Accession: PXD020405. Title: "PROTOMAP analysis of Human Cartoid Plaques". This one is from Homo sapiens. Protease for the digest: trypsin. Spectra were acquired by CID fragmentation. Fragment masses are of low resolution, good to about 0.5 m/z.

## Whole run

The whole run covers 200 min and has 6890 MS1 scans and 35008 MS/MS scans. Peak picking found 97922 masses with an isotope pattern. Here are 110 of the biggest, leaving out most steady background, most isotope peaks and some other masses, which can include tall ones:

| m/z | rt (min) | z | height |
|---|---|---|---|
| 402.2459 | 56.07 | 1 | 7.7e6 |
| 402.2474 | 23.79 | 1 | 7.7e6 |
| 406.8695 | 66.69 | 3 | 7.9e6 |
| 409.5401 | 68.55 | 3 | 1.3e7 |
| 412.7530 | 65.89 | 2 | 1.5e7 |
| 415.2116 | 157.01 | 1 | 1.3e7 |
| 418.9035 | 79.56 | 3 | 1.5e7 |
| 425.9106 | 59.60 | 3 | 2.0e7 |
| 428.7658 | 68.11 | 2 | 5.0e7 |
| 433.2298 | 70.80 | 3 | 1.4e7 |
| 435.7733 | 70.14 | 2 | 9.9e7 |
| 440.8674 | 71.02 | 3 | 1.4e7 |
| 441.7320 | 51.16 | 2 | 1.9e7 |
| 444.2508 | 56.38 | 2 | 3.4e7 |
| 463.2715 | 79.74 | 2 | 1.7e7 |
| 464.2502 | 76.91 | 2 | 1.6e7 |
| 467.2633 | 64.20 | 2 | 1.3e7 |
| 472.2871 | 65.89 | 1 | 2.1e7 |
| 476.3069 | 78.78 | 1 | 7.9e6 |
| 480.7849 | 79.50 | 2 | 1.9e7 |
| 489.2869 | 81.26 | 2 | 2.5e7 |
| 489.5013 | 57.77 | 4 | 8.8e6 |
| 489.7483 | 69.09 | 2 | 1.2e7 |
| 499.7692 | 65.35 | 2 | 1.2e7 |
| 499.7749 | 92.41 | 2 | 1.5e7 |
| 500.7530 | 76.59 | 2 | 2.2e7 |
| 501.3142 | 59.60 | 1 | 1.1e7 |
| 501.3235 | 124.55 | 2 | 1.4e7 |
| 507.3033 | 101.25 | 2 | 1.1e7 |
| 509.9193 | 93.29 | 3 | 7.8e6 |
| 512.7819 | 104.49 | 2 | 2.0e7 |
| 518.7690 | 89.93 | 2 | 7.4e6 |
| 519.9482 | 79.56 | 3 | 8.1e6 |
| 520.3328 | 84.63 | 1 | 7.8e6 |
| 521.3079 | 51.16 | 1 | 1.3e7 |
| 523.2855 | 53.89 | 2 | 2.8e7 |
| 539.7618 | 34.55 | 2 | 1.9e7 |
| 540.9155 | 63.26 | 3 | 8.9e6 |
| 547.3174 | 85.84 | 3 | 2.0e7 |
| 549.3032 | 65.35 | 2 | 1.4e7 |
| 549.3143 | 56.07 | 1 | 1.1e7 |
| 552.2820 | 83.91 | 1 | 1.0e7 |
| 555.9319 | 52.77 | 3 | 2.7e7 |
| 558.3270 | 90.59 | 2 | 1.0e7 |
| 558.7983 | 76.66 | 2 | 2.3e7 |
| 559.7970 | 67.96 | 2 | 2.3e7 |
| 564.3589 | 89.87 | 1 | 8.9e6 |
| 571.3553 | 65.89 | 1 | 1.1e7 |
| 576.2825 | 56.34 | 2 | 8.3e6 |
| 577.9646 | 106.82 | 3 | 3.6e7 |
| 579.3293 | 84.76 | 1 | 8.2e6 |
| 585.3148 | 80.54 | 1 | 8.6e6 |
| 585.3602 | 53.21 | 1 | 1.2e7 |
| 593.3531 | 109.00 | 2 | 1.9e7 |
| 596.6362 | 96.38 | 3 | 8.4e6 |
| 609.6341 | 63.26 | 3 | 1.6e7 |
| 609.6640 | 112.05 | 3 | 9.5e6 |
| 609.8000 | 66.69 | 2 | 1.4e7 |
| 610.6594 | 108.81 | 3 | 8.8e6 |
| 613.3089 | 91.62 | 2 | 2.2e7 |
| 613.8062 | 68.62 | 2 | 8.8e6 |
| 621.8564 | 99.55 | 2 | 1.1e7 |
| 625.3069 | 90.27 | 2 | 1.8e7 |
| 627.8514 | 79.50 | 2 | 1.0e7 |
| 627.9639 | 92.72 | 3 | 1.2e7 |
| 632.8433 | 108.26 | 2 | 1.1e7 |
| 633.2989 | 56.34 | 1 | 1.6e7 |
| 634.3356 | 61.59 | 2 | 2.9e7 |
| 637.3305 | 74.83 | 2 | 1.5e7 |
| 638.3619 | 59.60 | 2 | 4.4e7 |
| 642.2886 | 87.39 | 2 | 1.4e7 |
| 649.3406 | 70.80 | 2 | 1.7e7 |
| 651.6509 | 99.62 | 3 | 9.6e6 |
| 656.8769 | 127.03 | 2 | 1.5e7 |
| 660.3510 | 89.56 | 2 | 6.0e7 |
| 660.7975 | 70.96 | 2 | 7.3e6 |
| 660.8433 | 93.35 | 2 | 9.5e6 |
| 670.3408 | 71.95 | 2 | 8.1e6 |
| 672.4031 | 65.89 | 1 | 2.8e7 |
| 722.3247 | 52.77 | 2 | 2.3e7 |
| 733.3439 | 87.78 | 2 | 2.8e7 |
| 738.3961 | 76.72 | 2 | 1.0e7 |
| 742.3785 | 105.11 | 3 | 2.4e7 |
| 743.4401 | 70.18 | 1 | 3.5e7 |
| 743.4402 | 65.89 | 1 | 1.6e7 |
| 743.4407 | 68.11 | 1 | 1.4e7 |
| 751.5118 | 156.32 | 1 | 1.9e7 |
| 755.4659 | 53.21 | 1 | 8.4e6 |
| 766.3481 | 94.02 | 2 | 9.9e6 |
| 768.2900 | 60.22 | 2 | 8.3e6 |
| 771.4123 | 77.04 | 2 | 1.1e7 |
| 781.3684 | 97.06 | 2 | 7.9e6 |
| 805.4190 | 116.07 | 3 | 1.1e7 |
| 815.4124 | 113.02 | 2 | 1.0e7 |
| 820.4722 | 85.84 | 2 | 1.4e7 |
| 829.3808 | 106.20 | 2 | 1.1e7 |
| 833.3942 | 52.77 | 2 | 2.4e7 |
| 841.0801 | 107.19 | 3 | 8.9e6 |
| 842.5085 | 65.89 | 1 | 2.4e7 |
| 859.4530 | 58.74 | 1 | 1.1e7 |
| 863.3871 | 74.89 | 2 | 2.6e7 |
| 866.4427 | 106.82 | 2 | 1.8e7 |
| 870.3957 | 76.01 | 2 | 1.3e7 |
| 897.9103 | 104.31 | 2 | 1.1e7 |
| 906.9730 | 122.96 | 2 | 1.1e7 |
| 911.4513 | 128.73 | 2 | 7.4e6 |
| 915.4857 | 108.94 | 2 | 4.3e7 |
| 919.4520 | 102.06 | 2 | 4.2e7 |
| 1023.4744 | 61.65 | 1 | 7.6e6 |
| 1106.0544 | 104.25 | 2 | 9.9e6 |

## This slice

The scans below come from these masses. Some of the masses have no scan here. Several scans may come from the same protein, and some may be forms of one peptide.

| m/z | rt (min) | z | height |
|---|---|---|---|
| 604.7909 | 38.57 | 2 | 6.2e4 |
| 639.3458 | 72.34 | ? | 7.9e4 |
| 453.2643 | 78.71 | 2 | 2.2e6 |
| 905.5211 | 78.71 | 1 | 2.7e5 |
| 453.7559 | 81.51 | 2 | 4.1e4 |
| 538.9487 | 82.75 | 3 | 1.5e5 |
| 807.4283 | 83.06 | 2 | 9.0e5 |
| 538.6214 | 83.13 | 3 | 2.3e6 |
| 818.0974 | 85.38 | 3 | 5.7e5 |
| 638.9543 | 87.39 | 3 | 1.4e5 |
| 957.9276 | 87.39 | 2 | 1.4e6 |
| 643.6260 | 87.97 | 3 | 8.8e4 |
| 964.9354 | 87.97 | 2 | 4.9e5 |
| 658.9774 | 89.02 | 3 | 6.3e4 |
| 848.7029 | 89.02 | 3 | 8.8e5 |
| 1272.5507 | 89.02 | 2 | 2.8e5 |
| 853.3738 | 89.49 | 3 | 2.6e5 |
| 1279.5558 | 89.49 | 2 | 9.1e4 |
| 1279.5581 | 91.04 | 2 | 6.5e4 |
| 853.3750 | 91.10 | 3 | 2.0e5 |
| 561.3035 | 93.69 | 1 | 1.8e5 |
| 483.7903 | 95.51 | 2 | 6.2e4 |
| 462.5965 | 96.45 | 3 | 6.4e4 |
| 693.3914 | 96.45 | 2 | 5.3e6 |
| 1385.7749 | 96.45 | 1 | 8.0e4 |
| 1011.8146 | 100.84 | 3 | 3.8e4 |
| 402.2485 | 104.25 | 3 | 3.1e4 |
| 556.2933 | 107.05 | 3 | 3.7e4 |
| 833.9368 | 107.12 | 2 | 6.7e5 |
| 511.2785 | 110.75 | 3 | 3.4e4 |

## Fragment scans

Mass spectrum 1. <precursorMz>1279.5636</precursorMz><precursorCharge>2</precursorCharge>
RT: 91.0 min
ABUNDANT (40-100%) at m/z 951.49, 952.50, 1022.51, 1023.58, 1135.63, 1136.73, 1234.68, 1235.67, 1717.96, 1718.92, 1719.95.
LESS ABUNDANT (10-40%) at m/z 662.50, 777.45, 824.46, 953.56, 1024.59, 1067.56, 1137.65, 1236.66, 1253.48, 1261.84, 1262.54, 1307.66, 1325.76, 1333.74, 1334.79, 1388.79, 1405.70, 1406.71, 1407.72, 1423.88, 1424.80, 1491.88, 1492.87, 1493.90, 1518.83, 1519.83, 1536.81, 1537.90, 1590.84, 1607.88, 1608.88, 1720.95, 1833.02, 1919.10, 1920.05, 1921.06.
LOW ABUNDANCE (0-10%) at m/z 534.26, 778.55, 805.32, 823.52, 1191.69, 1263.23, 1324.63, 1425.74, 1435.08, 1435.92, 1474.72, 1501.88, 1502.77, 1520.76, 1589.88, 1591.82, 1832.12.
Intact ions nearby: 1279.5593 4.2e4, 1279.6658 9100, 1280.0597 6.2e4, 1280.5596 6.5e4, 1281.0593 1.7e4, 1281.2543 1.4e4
Matches: {"SQC[Carbamidomethyl]TYSNPEGTVVLAC[Propionamide]DQAQC[Carbamidomethyl]R": "90%"}
Fragment annotation: y4 at 534.26, y5 at 662.50, y6 at 777.45, y6 M+1 at 778.55, b7-H2O at 823.52, b7-NH3 at 824.46, y7 at 951.49, y7 M+1 at 952.50, y8 at 1022.51, y8 M+1 at 1023.58, b9 at 1067.56, y9 at 1135.63, y9 M+1 at 1136.73, y10 at 1234.68, y10 M+1 at 1235.67, b12-NH3 at 1307.66, b12 at 1324.63, y11 at 1333.74, y11 M+1 at 1334.79, b13-H2O at 1405.70, b13-NH3 at 1406.71, b13-NH3 M+1 at 1407.72, y13-NH3 at 1474.72, y13 at 1491.88, y13 M+1 at 1492.87, b14-H2O at 1518.83, b14 at 1536.81, b14 M+1 at 1537.90, b15-H2O at 1589.88, b15-NH3 at 1590.84, b15-NH3 M+1 at 1591.82, b15 at 1607.88, b15 M+1 at 1608.88, y15 at 1717.96, y15 M+1 at 1718.92, y17 at 1919.10

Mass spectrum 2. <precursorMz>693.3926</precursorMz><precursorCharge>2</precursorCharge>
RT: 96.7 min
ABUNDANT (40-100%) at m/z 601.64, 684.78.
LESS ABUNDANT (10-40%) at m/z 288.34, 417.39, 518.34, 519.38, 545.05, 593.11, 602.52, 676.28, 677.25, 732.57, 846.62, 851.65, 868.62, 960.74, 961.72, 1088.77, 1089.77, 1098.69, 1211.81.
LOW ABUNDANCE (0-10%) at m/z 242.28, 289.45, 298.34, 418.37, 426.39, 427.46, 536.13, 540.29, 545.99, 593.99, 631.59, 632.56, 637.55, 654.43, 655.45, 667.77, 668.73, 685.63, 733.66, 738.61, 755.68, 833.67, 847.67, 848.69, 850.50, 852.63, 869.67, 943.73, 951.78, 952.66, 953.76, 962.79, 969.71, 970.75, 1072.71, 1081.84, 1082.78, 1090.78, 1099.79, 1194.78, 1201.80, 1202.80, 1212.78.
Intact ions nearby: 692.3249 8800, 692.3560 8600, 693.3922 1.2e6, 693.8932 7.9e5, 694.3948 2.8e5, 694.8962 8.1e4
Matches: {"ALLQNNTLTELR": "99%"}
Fragment annotation: y2 at 288.34, b3 at 298.34, y3 at 417.39, y3 M+1 at 418.37, b4 at 426.39, b4 M+1 at 427.46, y4 at 518.34, y4 M+1 at 519.38, y9^2 at 545.05, y10^2 at 601.64, y5 at 631.59, b6-NH3 at 637.55, b6 at 654.43, b6 M+1 at 655.45, parent-H2O^2 at 684.78, y6 at 732.57, y6 M+1 at 733.66, b7-NH3 at 738.61, b7 at 755.68, y7 at 846.62, y7 M+1 at 847.67, b8-NH3 at 851.65, b8-NH3 M+1 at 852.63, b8 at 868.62, b8 M+1 at 869.67, b9-H2O at 951.78, b9-NH3 at 952.66, b9-NH3 M+1 at 953.76, y8 at 960.74, y8 M+1 at 961.72, b9 at 969.71, b9 M+1 at 970.75, y9 at 1088.77, b10 at 1098.69, b10 M+1 at 1099.79, b11-NH3 at 1194.78, y10 at 1201.80, y10 M+1 at 1202.80, b11 at 1211.81, b11 M+1 at 1212.78

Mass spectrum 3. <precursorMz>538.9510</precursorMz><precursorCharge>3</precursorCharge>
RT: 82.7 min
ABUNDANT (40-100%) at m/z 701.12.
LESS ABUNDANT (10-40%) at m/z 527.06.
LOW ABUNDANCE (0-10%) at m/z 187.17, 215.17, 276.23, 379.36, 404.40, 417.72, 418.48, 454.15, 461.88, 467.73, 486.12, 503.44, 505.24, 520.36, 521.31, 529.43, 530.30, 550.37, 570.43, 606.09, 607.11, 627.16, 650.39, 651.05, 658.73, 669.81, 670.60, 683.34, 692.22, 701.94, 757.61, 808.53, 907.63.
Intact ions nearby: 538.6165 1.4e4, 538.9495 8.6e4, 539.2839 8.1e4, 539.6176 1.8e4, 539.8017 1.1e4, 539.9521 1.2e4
Matches: {"TITSLNLDSN[Deamidated]HITGK": "80%", "TITSLN[Deamidated]LDSNHITGK": "10%"}
The fragments leave the site open.
Fragment annotation for the first candidate: b2 at 215.17, y7^2 at 379.36, y12^2 at 650.39, y6 at 670.60, y13-H2O^2 at 692.22, y13^2 at 701.12

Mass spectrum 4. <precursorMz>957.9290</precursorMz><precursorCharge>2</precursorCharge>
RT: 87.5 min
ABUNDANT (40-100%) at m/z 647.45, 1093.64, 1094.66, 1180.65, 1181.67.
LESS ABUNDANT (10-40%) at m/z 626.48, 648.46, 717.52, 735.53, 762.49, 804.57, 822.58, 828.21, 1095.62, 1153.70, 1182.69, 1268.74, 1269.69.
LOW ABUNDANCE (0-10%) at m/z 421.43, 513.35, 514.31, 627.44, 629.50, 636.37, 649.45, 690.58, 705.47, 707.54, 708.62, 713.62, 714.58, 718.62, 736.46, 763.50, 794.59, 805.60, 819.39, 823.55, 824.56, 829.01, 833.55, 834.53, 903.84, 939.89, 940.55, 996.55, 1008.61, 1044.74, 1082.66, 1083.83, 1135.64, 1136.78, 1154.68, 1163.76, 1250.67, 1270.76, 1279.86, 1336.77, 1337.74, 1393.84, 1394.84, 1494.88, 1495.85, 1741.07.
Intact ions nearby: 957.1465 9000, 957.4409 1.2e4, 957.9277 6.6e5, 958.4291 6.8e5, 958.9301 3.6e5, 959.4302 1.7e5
Matches: {"FLC[Carbamidomethyl]TGGVSPYADPNTC[Carbamidomethyl]R": "99%"}
Fragment annotation: b3 at 421.43, y5-H2O at 629.50, b6 at 636.37, y5 at 647.45, y5 M+1 at 648.46, a7 at 707.54, b7-H2O at 717.52, b7-H2O M+1 at 718.62, b7 at 735.53, b7 M+1 at 736.46, y6 at 762.49, y6 M+1 at 763.50, a8 at 794.59, b8-H2O at 804.57, b8-H2O M+1 at 805.60, b8 at 822.58, b8 M+1 at 823.55, y15^2 at 828.21, y7 at 833.55, y7 M+1 at 834.53, y8 at 996.55, b10 at 1082.66, b10 M+1 at 1083.83, y9 at 1093.64, y9 M+1 at 1094.66, b11-H2O at 1135.64, b11-H2O M+1 at 1136.78, b11 at 1153.70, b11 M+1 at 1154.68, y10 at 1180.65, y10 M+1 at 1181.67, b12-H2O at 1250.67, b12 at 1268.74, b12 M+1 at 1269.69, y11 at 1279.86, y12 at 1336.77, y13 at 1393.84, y13 M+1 at 1394.84, y14 at 1494.88, y14 M+1 at 1495.85

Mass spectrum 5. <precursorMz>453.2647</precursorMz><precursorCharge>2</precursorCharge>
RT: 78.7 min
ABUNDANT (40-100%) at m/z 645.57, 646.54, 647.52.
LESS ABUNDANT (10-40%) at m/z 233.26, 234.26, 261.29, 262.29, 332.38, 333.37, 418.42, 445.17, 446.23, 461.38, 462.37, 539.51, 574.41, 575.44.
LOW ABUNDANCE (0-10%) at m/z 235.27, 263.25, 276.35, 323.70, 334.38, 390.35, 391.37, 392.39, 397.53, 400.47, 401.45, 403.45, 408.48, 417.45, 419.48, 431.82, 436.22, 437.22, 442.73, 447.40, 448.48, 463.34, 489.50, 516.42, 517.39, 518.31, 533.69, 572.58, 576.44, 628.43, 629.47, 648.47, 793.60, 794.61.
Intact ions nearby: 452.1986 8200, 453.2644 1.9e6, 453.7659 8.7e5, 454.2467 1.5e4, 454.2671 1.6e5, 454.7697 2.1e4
Matches: {"LFALANTR": "99%"}
Fragment annotation: a2 at 233.26, b2 at 261.29, b3 at 332.38, y3 at 390.35, a4 at 417.45, y4 at 461.38, b5 at 516.42, y5 at 574.41, y6-NH3 at 628.43, y6 at 645.57

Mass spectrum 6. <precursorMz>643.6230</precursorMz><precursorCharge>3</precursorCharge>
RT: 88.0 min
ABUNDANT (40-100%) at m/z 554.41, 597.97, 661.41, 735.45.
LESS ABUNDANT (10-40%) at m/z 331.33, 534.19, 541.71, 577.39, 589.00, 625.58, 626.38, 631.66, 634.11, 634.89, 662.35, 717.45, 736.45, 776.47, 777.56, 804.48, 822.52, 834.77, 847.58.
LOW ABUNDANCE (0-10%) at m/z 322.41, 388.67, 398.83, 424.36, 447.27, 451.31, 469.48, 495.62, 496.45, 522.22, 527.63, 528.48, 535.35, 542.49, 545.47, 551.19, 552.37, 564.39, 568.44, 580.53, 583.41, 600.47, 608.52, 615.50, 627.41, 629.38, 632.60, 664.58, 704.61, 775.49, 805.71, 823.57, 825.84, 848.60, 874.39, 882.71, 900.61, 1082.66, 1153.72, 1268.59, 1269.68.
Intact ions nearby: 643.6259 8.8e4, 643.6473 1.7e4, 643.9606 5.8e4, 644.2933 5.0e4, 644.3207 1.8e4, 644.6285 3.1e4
Compared with scan 4, the neutral mass is about 14.00 Da heavier. Shared peaks include that scan's b7, b8, b10, b11 and b12. Moved by the same mass, divided by the ion's charge: that scan's y5 to 661.41, y6 to 776.47, y7 to 847.58, y15^2 to 834.77.
Matches: {"FLC[Carbamidomethyl]TGGVSPYADPNTC[Carbamidomethyl]R[Methyl]": "85%", "something else": "15%"}
Fragment annotation: y5^2 or y2-H2O at 331.33, y7^2 at 424.36, b9-H2O^2 at 451.31, b4 at 522.22, b10^2 at 541.71, y9^2 at 554.41, y4 at 564.39, b11-H2O^2 at 568.44, b11^2 at 577.39, y10-H2O^2 at 589.00, y10^2 at 597.97, y5 at 661.41, y5 M+1 at 662.35, y13^2 at 704.61, b7-H2O at 717.45, b7 at 735.45, b7 M+1 at 736.45, y6 at 776.47, y6 M+1 at 777.56, b8-H2O at 804.48, b8 at 822.52, b8 M+1 at 823.57, y15^2 at 834.77, y7 at 847.58, b10 at 1082.66, b11 at 1153.72, b12 at 1268.59, b12 M+1 at 1269.68

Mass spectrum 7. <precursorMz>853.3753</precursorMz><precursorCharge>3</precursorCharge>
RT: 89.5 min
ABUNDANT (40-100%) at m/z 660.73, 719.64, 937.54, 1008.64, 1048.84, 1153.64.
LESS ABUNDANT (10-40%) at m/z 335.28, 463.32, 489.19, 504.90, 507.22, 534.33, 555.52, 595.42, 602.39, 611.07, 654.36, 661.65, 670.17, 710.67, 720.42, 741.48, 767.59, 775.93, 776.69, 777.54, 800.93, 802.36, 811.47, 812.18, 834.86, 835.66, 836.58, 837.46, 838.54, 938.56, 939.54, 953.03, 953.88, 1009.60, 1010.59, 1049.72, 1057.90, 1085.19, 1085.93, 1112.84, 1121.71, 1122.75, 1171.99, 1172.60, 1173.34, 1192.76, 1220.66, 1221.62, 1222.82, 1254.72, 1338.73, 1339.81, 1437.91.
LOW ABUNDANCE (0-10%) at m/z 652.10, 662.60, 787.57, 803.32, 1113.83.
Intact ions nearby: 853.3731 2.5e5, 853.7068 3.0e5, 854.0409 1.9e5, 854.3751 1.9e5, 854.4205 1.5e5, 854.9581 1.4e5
Matches: {"SQC[Propionamide]TYSNPEGTVVLAC[Carbamidomethyl]DQAQC[Carbamidomethyl]R": "85%", "something else": "15%"}
Fragment annotation: y2 at 335.28, y3 at 463.32, y8^2 at 504.90, y4 at 534.33, y10^2 at 611.07, b5 at 654.36, y11^2 at 660.73, b12^2 at 670.17, b13^2 at 719.64, b6 at 741.48, b14^2 at 775.93, y6 at 777.54, b15^2 at 811.47, b7-H2O at 837.46, b7-NH3 at 838.54, y7 at 937.54, y7 M+1 at 938.56, y17^2 at 953.03, y8 at 1008.64, y8 M+1 at 1009.60, b19^2 at 1048.84, y19^2 at 1085.19, b20^2 at 1112.84, y9 at 1121.71, y9 M+1 at 1122.75, b21^2 at 1192.76, y10 at 1220.66, b11-H2O at 1221.62, b11-H2O M+1 at 1222.82, b12 at 1338.73, b12 M+1 at 1339.81, b13 at 1437.91

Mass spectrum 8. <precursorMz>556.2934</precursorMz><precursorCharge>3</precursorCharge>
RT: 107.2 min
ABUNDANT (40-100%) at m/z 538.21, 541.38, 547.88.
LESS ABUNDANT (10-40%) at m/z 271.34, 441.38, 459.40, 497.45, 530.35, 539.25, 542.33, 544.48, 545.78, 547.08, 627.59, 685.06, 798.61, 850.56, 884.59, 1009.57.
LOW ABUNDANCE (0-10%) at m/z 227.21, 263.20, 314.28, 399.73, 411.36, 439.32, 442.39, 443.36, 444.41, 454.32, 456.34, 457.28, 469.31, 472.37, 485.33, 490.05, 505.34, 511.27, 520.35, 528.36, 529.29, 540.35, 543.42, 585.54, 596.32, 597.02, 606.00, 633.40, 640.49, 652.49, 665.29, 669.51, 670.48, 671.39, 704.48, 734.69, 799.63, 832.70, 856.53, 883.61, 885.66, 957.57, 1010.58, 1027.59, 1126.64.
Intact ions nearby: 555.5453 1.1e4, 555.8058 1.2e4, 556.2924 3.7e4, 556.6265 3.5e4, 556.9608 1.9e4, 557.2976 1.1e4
Matches: {"ELDVVDPDGSVPVGLR": "90%"}
Fragment annotation: b4-H2O at 439.32, y9-H2O^2 at 441.38, y4 at 444.41, b4 at 457.28, b10-H2O^2 at 505.34, b5-H2O at 538.21, y5 at 541.38, y5 M+1 at 542.33, y12^2 at 606.00, y6 at 640.49, b10 at 1027.59, b11 at 1126.64

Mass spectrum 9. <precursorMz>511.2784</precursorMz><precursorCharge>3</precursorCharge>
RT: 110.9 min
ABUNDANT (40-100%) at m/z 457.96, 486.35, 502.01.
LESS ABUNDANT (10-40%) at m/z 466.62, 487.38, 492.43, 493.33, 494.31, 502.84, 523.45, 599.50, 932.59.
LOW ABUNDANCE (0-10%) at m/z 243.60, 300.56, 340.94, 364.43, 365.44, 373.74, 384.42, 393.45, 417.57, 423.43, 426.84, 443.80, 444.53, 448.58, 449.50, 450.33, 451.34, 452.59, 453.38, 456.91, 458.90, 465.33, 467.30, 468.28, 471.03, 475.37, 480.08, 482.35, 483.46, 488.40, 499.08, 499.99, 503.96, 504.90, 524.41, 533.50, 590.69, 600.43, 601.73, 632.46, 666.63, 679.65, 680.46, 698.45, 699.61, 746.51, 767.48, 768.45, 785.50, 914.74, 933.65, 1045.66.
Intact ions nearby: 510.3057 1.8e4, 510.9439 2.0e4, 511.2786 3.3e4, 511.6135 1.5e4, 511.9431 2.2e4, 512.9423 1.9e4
Matches: {"C[Carbamidomethyl]ITKPVSFLPQNK": "90%"}
Fragment annotation: y6^2 at 373.74, y7^2 at 417.57, y8-H2O^2 or y12^3 at 457.96, y4 at 486.35, y4 M+1 at 487.38, y5 at 599.50, y6 at 746.51, y8 at 932.59

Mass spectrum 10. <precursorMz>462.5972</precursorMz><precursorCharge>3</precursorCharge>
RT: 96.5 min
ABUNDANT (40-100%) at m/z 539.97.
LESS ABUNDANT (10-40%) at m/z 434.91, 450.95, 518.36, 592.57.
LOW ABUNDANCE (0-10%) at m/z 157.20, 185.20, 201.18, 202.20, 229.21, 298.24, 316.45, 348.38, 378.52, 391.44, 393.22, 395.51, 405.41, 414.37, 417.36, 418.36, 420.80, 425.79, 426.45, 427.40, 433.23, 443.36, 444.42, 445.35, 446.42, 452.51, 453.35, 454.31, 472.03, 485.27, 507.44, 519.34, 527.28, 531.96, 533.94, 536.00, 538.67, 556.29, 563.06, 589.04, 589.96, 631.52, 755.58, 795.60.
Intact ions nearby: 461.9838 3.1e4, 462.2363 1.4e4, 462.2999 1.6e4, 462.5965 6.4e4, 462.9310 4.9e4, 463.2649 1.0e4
The same neutral mass as scan 2, in a different charge state and at about the same time. Shared peaks include that scan's y3, y4 and y5.
Matches: {"ALLQNNTLTELR": "99%"}
Fragment annotation: b2 at 185.20, b7^2 at 378.52, y3 at 417.36, b8-H2O^2 at 425.79, b8^2 at 434.91, y4 at 518.36, y4 M+1 at 519.34, b5 at 539.97, y10-H2O^2 at 592.57, y5 at 631.52

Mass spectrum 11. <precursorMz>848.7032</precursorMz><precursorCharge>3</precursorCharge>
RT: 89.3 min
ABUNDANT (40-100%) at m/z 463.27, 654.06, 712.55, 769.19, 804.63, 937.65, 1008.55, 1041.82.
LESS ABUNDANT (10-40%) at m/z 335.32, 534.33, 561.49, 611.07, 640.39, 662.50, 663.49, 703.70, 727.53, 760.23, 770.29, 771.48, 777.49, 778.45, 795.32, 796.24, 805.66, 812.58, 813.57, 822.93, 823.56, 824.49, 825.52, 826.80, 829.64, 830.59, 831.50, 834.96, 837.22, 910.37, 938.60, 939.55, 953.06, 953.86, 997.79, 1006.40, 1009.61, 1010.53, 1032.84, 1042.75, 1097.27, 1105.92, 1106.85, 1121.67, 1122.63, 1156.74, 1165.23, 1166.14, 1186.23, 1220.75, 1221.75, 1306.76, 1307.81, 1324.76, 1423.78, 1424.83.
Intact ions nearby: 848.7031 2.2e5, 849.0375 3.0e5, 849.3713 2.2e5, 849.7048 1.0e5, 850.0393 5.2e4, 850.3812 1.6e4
Compared with scan 7, this peptide measures about 14.02 Da lighter. Shared peaks include scan 7's y4, y6, y7, y8, y9, y10, y10^2 and y17^2. Shifted by that mass, divided by the ion's charge: scan 7's b5 to 640.39, b6 to 727.53, b12 to 1324.76, b13 to 1423.78, b13^2 to 712.55.
Matches: {"SQC[Carbamidomethyl]TYSNPEGTVVLAC[Carbamidomethyl]DQAQC[Carbamidomethyl]R": "99%"}
Fragment annotation: y2 at 335.32, y3 at 463.27, y4 at 534.33, y9^2 at 561.49, y10^2 at 611.07, b5 at 640.39, b12-H2O^2 at 654.06, y5 at 662.50, b13^2 at 712.55, b6 at 727.53, b14^2 at 769.19, y6 at 777.49, y6 M+1 at 778.45, b7-NH3 at 824.49, b7-NH3 M+1 at 825.52, y7 at 937.65, y17^2 at 953.06, b18^2 at 1006.40, y8 at 1008.55, y8 M+1 at 1009.61, b19^2 at 1041.82, b20^2 at 1105.92, y9 at 1121.67, y9 M+1 at 1122.63, y20^2 at 1165.23, y10 at 1220.75, y10 M+1 at 1221.75, b12 at 1324.76, b13 at 1423.78, b13 M+1 at 1424.83

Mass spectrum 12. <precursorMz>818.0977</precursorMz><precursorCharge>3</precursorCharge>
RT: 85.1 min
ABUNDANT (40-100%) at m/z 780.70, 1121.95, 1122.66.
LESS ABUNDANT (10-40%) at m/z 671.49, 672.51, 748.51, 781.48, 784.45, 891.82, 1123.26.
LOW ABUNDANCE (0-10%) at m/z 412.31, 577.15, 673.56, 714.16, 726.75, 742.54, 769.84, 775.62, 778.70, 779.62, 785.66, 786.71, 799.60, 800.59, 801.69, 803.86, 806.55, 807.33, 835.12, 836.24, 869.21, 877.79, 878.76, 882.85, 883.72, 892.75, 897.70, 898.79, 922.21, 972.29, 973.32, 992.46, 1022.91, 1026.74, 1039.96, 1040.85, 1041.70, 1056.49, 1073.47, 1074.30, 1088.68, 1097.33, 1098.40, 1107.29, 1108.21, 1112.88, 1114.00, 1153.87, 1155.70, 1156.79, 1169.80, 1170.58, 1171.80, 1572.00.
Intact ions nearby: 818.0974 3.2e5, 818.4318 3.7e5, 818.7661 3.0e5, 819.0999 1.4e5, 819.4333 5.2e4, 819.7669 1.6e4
Matches: {"LPPTTTC[Propionamide]QQQKEELLPAQDIK": "70%", "something else": "30%"}
Fragment annotation: y6 at 671.49, y6 M+1 at 672.51, b12^2 at 714.16, y19^3 at 748.51, b13^2 at 778.70, y20^3 at 780.70, y7 at 784.45, b15^2 at 891.82, y8 at 897.70, y8 M+1 at 898.79, y16^2 at 972.29, y17^2 at 1022.91, y9 at 1026.74, y18^2 at 1073.47, b19^2 at 1097.33, y19^2 at 1121.95, b20^2 at 1153.87, y10 at 1155.70, b10 at 1169.80

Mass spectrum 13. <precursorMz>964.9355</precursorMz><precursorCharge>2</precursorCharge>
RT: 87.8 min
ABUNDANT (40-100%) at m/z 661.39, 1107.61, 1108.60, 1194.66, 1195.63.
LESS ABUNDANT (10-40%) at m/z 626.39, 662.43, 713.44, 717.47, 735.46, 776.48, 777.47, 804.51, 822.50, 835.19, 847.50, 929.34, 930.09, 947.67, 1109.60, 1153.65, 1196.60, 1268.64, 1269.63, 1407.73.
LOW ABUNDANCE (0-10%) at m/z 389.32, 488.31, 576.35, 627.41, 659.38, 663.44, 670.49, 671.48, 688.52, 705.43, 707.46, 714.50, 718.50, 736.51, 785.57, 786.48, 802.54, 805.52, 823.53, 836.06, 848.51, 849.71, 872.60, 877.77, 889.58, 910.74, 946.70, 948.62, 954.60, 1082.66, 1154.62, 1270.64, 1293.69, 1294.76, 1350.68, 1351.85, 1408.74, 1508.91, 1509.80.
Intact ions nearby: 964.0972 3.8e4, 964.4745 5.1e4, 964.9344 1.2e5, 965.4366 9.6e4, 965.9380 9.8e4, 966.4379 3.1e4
Against scan 4, this peptide measures about 14.01 Da heavier. The peaks in common include scan 4's b7, b8, b10, b11 and b12. Moved by the same mass: that scan's y5 to 661.39, y6 to 776.48, y7 to 847.50, y9 to 1107.61, y10 to 1194.66.
Matches: {"FLC[Carbamidomethyl]TGGVSPYADPNTC[Propionamide]R": "70%", "something else": "30%"}
Fragment annotation: y5 at 661.39, y5 M+1 at 662.43, a7 at 707.46, b7-H2O at 717.47, b7-H2O M+1 at 718.50, b7 at 735.46, b7 M+1 at 736.51, y6 at 776.48, y6 M+1 at 777.47, b8-H2O at 804.51, b8 at 822.50, b8 M+1 at 823.53, y15^2 at 835.19, y7 at 847.50, y7 M+1 at 848.51, b10 at 1082.66, y9 at 1107.61, y9 M+1 at 1108.60, b11 at 1153.65, b11 M+1 at 1154.62, y10 at 1194.66, y10 M+1 at 1195.63, b12 at 1268.64, b12 M+1 at 1269.63, y11 at 1293.69, y11 M+1 at 1294.76, y12 at 1350.68, y12 M+1 at 1351.85, y13 at 1407.73, y13 M+1 at 1408.74, y14 at 1508.91, y14 M+1 at 1509.80

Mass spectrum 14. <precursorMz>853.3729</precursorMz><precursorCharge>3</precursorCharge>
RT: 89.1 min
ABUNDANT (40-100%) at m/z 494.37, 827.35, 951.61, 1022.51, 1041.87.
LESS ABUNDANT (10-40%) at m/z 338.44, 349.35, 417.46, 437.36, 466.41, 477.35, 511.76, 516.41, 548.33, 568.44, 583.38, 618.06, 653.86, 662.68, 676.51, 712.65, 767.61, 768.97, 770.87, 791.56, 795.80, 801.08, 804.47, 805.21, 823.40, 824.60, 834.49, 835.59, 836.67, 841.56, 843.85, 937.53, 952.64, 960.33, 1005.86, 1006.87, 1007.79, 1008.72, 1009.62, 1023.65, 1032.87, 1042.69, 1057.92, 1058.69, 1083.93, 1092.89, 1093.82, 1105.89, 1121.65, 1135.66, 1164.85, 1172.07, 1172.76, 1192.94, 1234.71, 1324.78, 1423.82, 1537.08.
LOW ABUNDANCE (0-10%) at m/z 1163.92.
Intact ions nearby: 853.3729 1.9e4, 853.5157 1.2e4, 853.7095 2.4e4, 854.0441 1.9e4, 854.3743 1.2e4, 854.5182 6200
Same neutral mass as scan 1, in a different charge state, but 2 min earlier. A modification may sit on another residue here, which would move the fragments between the two sites. Shared peaks include scan 1's b12, y7, y8, y9 and y10.
Matches: {"SQC[Carbamidomethyl]TYSNPEGTVVLAC[Carbamidomethyl]DQAQC[Propionamide]R": "70%", "something else": "30%"}
Fragment annotation: y2 at 349.35, y3 or b4 at 477.35, y4 at 548.33, y9^2 at 568.44, y10^2 at 618.06, y5 at 676.51, b13^2 at 712.65, b14^2 at 768.97, y6 at 791.56, b15^2 at 804.47, b7-H2O at 823.40, b7 at 841.56, y7 at 951.61, y7 M+1 at 952.64, y17^2 at 960.33, y8 at 1022.51, y8 M+1 at 1023.65, b19-H2O^2 or y18-H2O^2 at 1032.87, y18^2 or b19^2 at 1041.87, b20^2 at 1105.89, y9 at 1135.66, y20^2 at 1172.07, b21^2 at 1192.94, y10 at 1234.71, b12 at 1324.78, b13 at 1423.82

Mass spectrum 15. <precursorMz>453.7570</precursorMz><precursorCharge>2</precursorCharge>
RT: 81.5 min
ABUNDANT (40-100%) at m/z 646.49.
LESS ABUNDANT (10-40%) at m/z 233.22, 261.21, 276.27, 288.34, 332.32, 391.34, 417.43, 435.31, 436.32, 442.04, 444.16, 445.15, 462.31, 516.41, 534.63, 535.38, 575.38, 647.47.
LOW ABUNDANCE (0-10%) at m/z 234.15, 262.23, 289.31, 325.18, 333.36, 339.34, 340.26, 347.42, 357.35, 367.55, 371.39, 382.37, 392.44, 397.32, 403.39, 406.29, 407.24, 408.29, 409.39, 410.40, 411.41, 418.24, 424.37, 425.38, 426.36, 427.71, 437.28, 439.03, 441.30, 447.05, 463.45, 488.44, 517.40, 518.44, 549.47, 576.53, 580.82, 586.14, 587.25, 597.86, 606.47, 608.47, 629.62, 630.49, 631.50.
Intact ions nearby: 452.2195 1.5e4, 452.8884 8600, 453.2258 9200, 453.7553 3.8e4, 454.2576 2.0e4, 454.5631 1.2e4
Relative to scan 5, the neutral mass is about 0.98 Da heavier. The peaks in common include that scan's b2, b3 and b5.
Matches: {"LFALAN[Deamidated]TR": "98%"}
Fragment annotation: a2 at 233.22, b2 at 261.21, y2 at 276.27, y5^2 at 288.34, b3 at 332.32, y3 at 391.34, y3 M+1 at 392.44, parent-H2O^2 at 445.15, y4 at 462.31, y4 M+1 at 463.45, b5 at 516.41, b5 M+1 at 517.40, y5 at 575.38, y5 M+1 at 576.53, y6 at 646.49, y6 M+1 at 647.47

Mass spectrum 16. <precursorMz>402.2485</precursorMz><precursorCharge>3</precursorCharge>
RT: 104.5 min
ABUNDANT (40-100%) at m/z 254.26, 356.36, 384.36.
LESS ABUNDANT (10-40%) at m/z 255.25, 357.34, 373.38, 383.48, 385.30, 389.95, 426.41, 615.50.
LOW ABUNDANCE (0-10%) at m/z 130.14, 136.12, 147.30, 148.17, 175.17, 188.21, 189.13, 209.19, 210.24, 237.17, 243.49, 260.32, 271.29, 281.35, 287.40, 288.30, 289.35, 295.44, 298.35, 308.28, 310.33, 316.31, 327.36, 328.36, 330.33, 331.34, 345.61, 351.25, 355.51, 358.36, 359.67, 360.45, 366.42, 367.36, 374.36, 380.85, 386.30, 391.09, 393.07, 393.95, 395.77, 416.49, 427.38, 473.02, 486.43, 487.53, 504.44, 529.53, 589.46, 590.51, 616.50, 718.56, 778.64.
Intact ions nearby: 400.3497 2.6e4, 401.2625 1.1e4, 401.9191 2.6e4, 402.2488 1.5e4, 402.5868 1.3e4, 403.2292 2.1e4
Matches: {"RLGVYELLLK at M+1": "60%", "R[Deamidated]LGVYELLLK": "25%", "something else": "15%"}
The 1 Da shift has two readings: isotope or deamidation.
Fragment annotation for the first candidate: y1-NH3 at 130.14, Y immonium at 136.12, y2 at 260.32, b5^2 at 295.44, b3-NH3 at 310.33, b3 at 327.36, y3-NH3 at 356.36, y3 at 373.38, y6^2 at 389.95, b7^2 at 416.49, b4 at 426.41, b4 M+1 at 427.38, b8^2 at 473.02, y4 at 486.43, y4 M+1 at 487.53, b9^2 at 529.53, b5 at 589.46, b5 M+1 at 590.51, y5 at 615.50, y5 M+1 at 616.50, b6 at 718.56, y6 at 778.64

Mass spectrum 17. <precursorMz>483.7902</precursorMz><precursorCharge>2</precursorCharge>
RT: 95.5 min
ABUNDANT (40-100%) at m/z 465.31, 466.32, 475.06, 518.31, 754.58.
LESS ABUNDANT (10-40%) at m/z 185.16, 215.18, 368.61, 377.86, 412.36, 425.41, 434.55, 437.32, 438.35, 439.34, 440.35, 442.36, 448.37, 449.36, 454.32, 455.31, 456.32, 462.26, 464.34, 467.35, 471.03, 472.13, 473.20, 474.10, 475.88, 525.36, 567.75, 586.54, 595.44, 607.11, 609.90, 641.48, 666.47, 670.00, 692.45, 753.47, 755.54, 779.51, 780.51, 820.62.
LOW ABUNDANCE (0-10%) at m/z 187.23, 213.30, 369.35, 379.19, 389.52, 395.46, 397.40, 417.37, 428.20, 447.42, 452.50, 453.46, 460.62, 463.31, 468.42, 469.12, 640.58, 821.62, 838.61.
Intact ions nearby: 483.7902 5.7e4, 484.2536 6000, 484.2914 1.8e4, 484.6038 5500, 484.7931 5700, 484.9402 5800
Matches: {"VLNDIHKK": "99%"}
Fragment annotation: a2 at 185.16, b2 at 213.30, y6^2 at 377.86, y3-NH3 at 395.46, y3 at 412.36, b4-NH3 or y7-H2O^2 at 425.41, y7^2 at 434.55, b4 at 442.36, parent-H2O^2 at 475.06, y4 at 525.36, y5 at 640.58, b6 at 692.45, y6 at 754.58, y6 M+1 at 755.54, b7 at 820.62, b7 M+1 at 821.62

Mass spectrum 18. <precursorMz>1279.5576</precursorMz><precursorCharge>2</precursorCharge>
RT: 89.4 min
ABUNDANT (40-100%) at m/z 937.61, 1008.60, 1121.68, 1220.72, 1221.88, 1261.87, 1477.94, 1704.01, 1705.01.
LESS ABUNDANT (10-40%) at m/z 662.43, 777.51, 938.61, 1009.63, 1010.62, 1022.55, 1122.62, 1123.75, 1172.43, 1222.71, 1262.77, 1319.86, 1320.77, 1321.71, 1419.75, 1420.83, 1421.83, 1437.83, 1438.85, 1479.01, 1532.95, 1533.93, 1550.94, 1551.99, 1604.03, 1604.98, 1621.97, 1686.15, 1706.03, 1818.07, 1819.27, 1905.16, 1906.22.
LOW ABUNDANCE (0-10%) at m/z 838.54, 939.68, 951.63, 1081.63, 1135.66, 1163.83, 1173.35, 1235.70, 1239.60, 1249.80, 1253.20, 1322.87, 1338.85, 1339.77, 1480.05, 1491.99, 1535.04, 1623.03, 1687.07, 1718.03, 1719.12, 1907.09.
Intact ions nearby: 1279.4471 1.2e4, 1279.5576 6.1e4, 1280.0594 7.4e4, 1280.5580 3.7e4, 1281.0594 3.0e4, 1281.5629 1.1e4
Same neutral mass as scan 7, in a different charge state and at about the same time. Recurring here: that scan's b12, b13, y6, y7, y8, y9 and y10.
Matches: {"SQC[Propionamide]TYSNPEGTVVLAC[Carbamidomethyl]DQAQC[Carbamidomethyl]R": "70%", "something else": "30%"}
Fragment annotation: y5 at 662.43, y6 at 777.51, b7-NH3 at 838.54, y7 at 937.61, y7 M+1 at 938.61, y8 at 1008.60, y8 M+1 at 1009.63, b9 at 1081.63, y9 at 1121.68, y9 M+1 at 1122.62, y20^2 at 1172.43, y10 at 1220.72, y10 M+1 at 1221.88, b11 at 1239.60, y11 at 1319.86, b12 at 1338.85, b12 M+1 at 1339.77, b13-H2O at 1419.75, b13 at 1437.83, b13 M+1 at 1438.85, y13 at 1477.94, y13 M+1 at 1479.01, b14-H2O at 1532.95, b14-NH3 at 1533.93, b14-NH3 M+1 at 1535.04, b14 at 1550.94, b14 M+1 at 1551.99, b15-H2O at 1604.03, b15-H2O M+1 at 1604.98, b15 at 1621.97, b15 M+1 at 1623.03, y15 at 1704.01, y15 M+1 at 1705.01, y16 at 1818.07, y17 at 1905.16, y17 M+1 at 1906.22

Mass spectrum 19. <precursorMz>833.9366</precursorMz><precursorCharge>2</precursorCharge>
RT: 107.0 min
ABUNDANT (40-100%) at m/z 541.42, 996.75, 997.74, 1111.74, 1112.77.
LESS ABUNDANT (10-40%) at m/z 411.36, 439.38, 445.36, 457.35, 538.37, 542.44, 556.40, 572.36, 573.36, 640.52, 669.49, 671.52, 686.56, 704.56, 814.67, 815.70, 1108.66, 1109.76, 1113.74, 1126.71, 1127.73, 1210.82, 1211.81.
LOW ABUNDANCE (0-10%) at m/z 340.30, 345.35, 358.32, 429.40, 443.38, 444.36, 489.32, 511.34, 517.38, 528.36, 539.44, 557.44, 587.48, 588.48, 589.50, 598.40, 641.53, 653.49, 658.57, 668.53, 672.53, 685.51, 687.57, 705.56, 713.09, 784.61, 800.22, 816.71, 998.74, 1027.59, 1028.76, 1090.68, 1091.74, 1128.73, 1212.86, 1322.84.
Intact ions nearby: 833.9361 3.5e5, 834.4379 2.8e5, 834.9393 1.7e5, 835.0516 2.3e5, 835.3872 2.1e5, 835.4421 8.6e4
The same neutral mass as scan 8, at another charge and at about the same time. Recurring here: that scan's b4, b10, b11, y4, y5 and y6.
Matches: {"ELDVVDPDGSVPVGLR": "99%"}
Fragment annotation: b3-H2O at 340.30, y3 at 345.35, b3 at 358.32, a4 at 429.40, b4-H2O at 439.38, y4 at 444.36, b4 at 457.35, a5 at 528.36, b5-H2O at 538.37, y5 at 541.42, y5 M+1 at 542.44, b5 at 556.40, b5 M+1 at 557.44, y6 at 640.52, y6 M+1 at 641.53, b6-H2O at 653.49, b6 at 671.52, b6 M+1 at 672.53, y14^2 at 713.09, y8 at 784.61, y10 at 996.75, y10 M+1 at 997.74, b10 at 1027.59, b10 M+1 at 1028.76, b11-H2O at 1108.66, b11-H2O M+1 at 1109.76, y11 at 1111.74, y11 M+1 at 1112.77, b11 at 1126.71, b11 M+1 at 1127.73, y12 at 1210.82, y12 M+1 at 1211.81, b13 at 1322.84

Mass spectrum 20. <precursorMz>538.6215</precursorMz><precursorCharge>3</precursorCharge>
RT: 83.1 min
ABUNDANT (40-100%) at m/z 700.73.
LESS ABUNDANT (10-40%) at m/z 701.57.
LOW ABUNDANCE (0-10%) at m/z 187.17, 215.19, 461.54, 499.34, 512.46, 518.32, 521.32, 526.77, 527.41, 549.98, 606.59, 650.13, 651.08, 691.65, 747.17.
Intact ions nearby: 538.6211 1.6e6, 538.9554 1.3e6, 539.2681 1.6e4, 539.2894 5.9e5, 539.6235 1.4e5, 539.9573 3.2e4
Matches: {"TITSLNLDSNHITGK": "90%"}
Fragment annotation: b2 at 215.19, y11^2 at 606.59, y12^2 at 650.13, y13^2 at 700.73

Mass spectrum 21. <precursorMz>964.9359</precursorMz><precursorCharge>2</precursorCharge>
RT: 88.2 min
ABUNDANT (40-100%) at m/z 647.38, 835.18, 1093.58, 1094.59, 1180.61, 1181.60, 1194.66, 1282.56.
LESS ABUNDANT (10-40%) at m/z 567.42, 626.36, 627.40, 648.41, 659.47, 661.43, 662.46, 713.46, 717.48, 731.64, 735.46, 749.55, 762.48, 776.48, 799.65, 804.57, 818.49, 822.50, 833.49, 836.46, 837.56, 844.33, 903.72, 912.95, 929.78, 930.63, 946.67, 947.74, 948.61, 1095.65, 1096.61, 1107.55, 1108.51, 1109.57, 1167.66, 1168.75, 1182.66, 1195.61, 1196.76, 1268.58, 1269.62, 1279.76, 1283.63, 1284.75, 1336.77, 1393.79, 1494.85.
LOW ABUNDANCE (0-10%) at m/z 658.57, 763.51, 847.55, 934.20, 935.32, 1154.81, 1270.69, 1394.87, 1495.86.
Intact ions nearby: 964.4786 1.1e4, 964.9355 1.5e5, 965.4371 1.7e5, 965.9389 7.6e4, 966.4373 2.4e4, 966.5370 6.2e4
Compared with scan 4, this peptide measures about 14.01 Da heavier. Shared peaks include scan 4's y6, y7, y9, y10, y11, y12, y13 and y14. Shifted by that mass, divided by the ion's charge: scan 4's b7 to 749.55, b8 to 836.46, b11 to 1167.66, b12 to 1282.56, y15^2 to 835.18.
Matches: {"FLC[Propionamide]TGGVSPYADPNTC[Carbamidomethyl]R": "70%", "something else": "30%"}
Fragment annotation: y5 at 647.38, y5 M+1 at 648.41, b7 at 749.55, y6 at 762.48, y6 M+1 at 763.51, b8-H2O at 818.49, y7 at 833.49, y15^2 at 835.18, b8 at 836.46, b8 M+1 at 837.56, y9 at 1093.58, y9 M+1 at 1094.59, b11 at 1167.66, b11 M+1 at 1168.75, y10 at 1180.61, y10 M+1 at 1181.60, y11 at 1279.76, b12 at 1282.56, b12 M+1 at 1283.63, y12 at 1336.77, y13 at 1393.79, y13 M+1 at 1394.87, y14 at 1494.85, y14 M+1 at 1495.86

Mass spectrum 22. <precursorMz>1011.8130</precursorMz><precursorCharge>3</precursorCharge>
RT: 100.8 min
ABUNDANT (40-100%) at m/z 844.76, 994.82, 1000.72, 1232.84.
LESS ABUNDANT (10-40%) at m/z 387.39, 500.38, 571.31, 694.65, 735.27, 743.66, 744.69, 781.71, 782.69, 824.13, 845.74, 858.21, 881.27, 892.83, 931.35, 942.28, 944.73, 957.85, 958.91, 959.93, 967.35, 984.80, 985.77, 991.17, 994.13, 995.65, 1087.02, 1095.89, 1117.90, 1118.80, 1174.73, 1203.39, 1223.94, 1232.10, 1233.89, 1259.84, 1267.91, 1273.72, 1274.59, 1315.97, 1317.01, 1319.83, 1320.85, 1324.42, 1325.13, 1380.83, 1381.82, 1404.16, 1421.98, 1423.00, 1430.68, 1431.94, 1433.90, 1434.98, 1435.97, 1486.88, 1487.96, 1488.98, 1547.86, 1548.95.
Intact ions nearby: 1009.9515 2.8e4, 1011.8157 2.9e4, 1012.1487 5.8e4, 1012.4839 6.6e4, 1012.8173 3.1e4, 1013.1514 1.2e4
Matches: {"VKNNDPEM[Oxidation]TEVNVNNSDC[Carbamidomethyl]ITNEILVR": "99%"}
Fragment annotation: y3 at 387.39, b12^2 at 694.65, b13-H2O^2 at 735.27, y6 at 743.66, y14^2 at 824.13, y7 at 844.76, y7 M+1 at 845.74, b15^2 at 858.21, y15^2 at 881.27, b8 at 944.73, y8 at 957.85, y17^2 at 994.82, b19^2 at 1095.89, y9 at 1117.90, y9 M+1 at 1118.80, b10 at 1174.73, b21^2 at 1203.39, y10 at 1232.84, y10 M+1 at 1233.89, b22^2 at 1267.91, b11 at 1273.72, b11 M+1 at 1274.59, y11 at 1319.83, y11 M+1 at 1320.85, b23^2 at 1324.42, b24^2 at 1380.83, y12 at 1433.90, y12 M+1 at 1434.98, b13 at 1486.88, b13 M+1 at 1487.96, y13 at 1547.86

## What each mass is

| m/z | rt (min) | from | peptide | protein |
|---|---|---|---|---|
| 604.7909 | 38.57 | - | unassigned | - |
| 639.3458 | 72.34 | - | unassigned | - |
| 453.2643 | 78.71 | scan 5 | LFALANTR | LMOD1 |
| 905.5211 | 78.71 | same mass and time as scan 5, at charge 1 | LFALANTR | LMOD1 |
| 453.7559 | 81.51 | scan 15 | LFALAN[Deamidated]TR | LMOD1 |
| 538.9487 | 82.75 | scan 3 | TITSLNLDSN[Deamidated]HITGK (site uncertain) | LMOD1 |
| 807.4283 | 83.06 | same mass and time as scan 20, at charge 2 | TITSLNLDSNHITGK | LMOD1 |
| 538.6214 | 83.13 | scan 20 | TITSLNLDSNHITGK | LMOD1 |
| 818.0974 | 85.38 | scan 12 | LPPTTTC[Propionamide]QQQKEELLPAQDIK (uncertain) | CFB, if the peptide is right |
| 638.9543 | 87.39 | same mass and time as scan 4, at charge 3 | FLC[Carbamidomethyl]TGGVSPYADPNTC[Carbamidomethyl]R | CFB |
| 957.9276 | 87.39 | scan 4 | FLC[Carbamidomethyl]TGGVSPYADPNTC[Carbamidomethyl]R | CFB |
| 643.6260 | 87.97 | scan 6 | FLC[Carbamidomethyl]TGGVSPYADPNTC[Carbamidomethyl]R[Methyl] | CFB |
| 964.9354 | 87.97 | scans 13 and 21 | FLC[Propionamide]TGGVSPYADPNTC[Carbamidomethyl]R (uncertain) | CFB, if the peptide is right |
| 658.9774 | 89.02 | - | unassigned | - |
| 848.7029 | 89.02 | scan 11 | SQC[Carbamidomethyl]TYSNPEGTVVLAC[Carbamidomethyl]DQAQC[Carbamidomethyl]R | CPN2 |
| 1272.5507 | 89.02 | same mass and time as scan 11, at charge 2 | SQC[Carbamidomethyl]TYSNPEGTVVLAC[Carbamidomethyl]DQAQC[Carbamidomethyl]R | CPN2 |
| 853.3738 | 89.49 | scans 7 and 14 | SQC[Propionamide]TYSNPEGTVVLAC[Carbamidomethyl]DQAQC[Carbamidomethyl]R | CPN2 |
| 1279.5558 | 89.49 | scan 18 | SQC[Propionamide]TYSNPEGTVVLAC[Carbamidomethyl]DQAQC[Carbamidomethyl]R (uncertain) | CPN2, if the peptide is right |
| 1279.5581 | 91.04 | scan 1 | SQC[Carbamidomethyl]TYSNPEGTVVLAC[Propionamide]DQAQC[Carbamidomethyl]R | CPN2 |
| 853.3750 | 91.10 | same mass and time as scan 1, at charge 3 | SQC[Carbamidomethyl]TYSNPEGTVVLAC[Propionamide]DQAQC[Carbamidomethyl]R | CPN2 |
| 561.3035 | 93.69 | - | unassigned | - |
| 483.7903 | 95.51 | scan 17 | VLNDIHKK | DAG1 |
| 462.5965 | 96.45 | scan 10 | ALLQNNTLTELR | LMOD1 |
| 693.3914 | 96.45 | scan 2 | ALLQNNTLTELR | LMOD1 |
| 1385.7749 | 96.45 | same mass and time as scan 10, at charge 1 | ALLQNNTLTELR | LMOD1 |
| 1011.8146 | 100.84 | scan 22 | VKNNDPEM[Oxidation]TEVNVNNSDC[Carbamidomethyl]ITNEILVR | LMOD1 |
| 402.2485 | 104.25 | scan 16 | RLGVYELLLK at M+1 (uncertain) | ITIH4 |
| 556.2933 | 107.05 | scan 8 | ELDVVDPDGSVPVGLR | LMOD1 |
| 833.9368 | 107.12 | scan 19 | ELDVVDPDGSVPVGLR | LMOD1 |
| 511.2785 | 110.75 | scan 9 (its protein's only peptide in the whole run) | C[Carbamidomethyl]ITKPVSFLPQNK | UTP20 (rests on one peptide) |

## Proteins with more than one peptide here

- Scans 2, 3, 5, 8, 10, 15, 19, 20 and 22: 5 peptides of Leiomodin-1 (LMOD1, P29536). These scans cover residues 35-50, 325-350, 363-370, 388-402 and 410-421 of its 600 residues.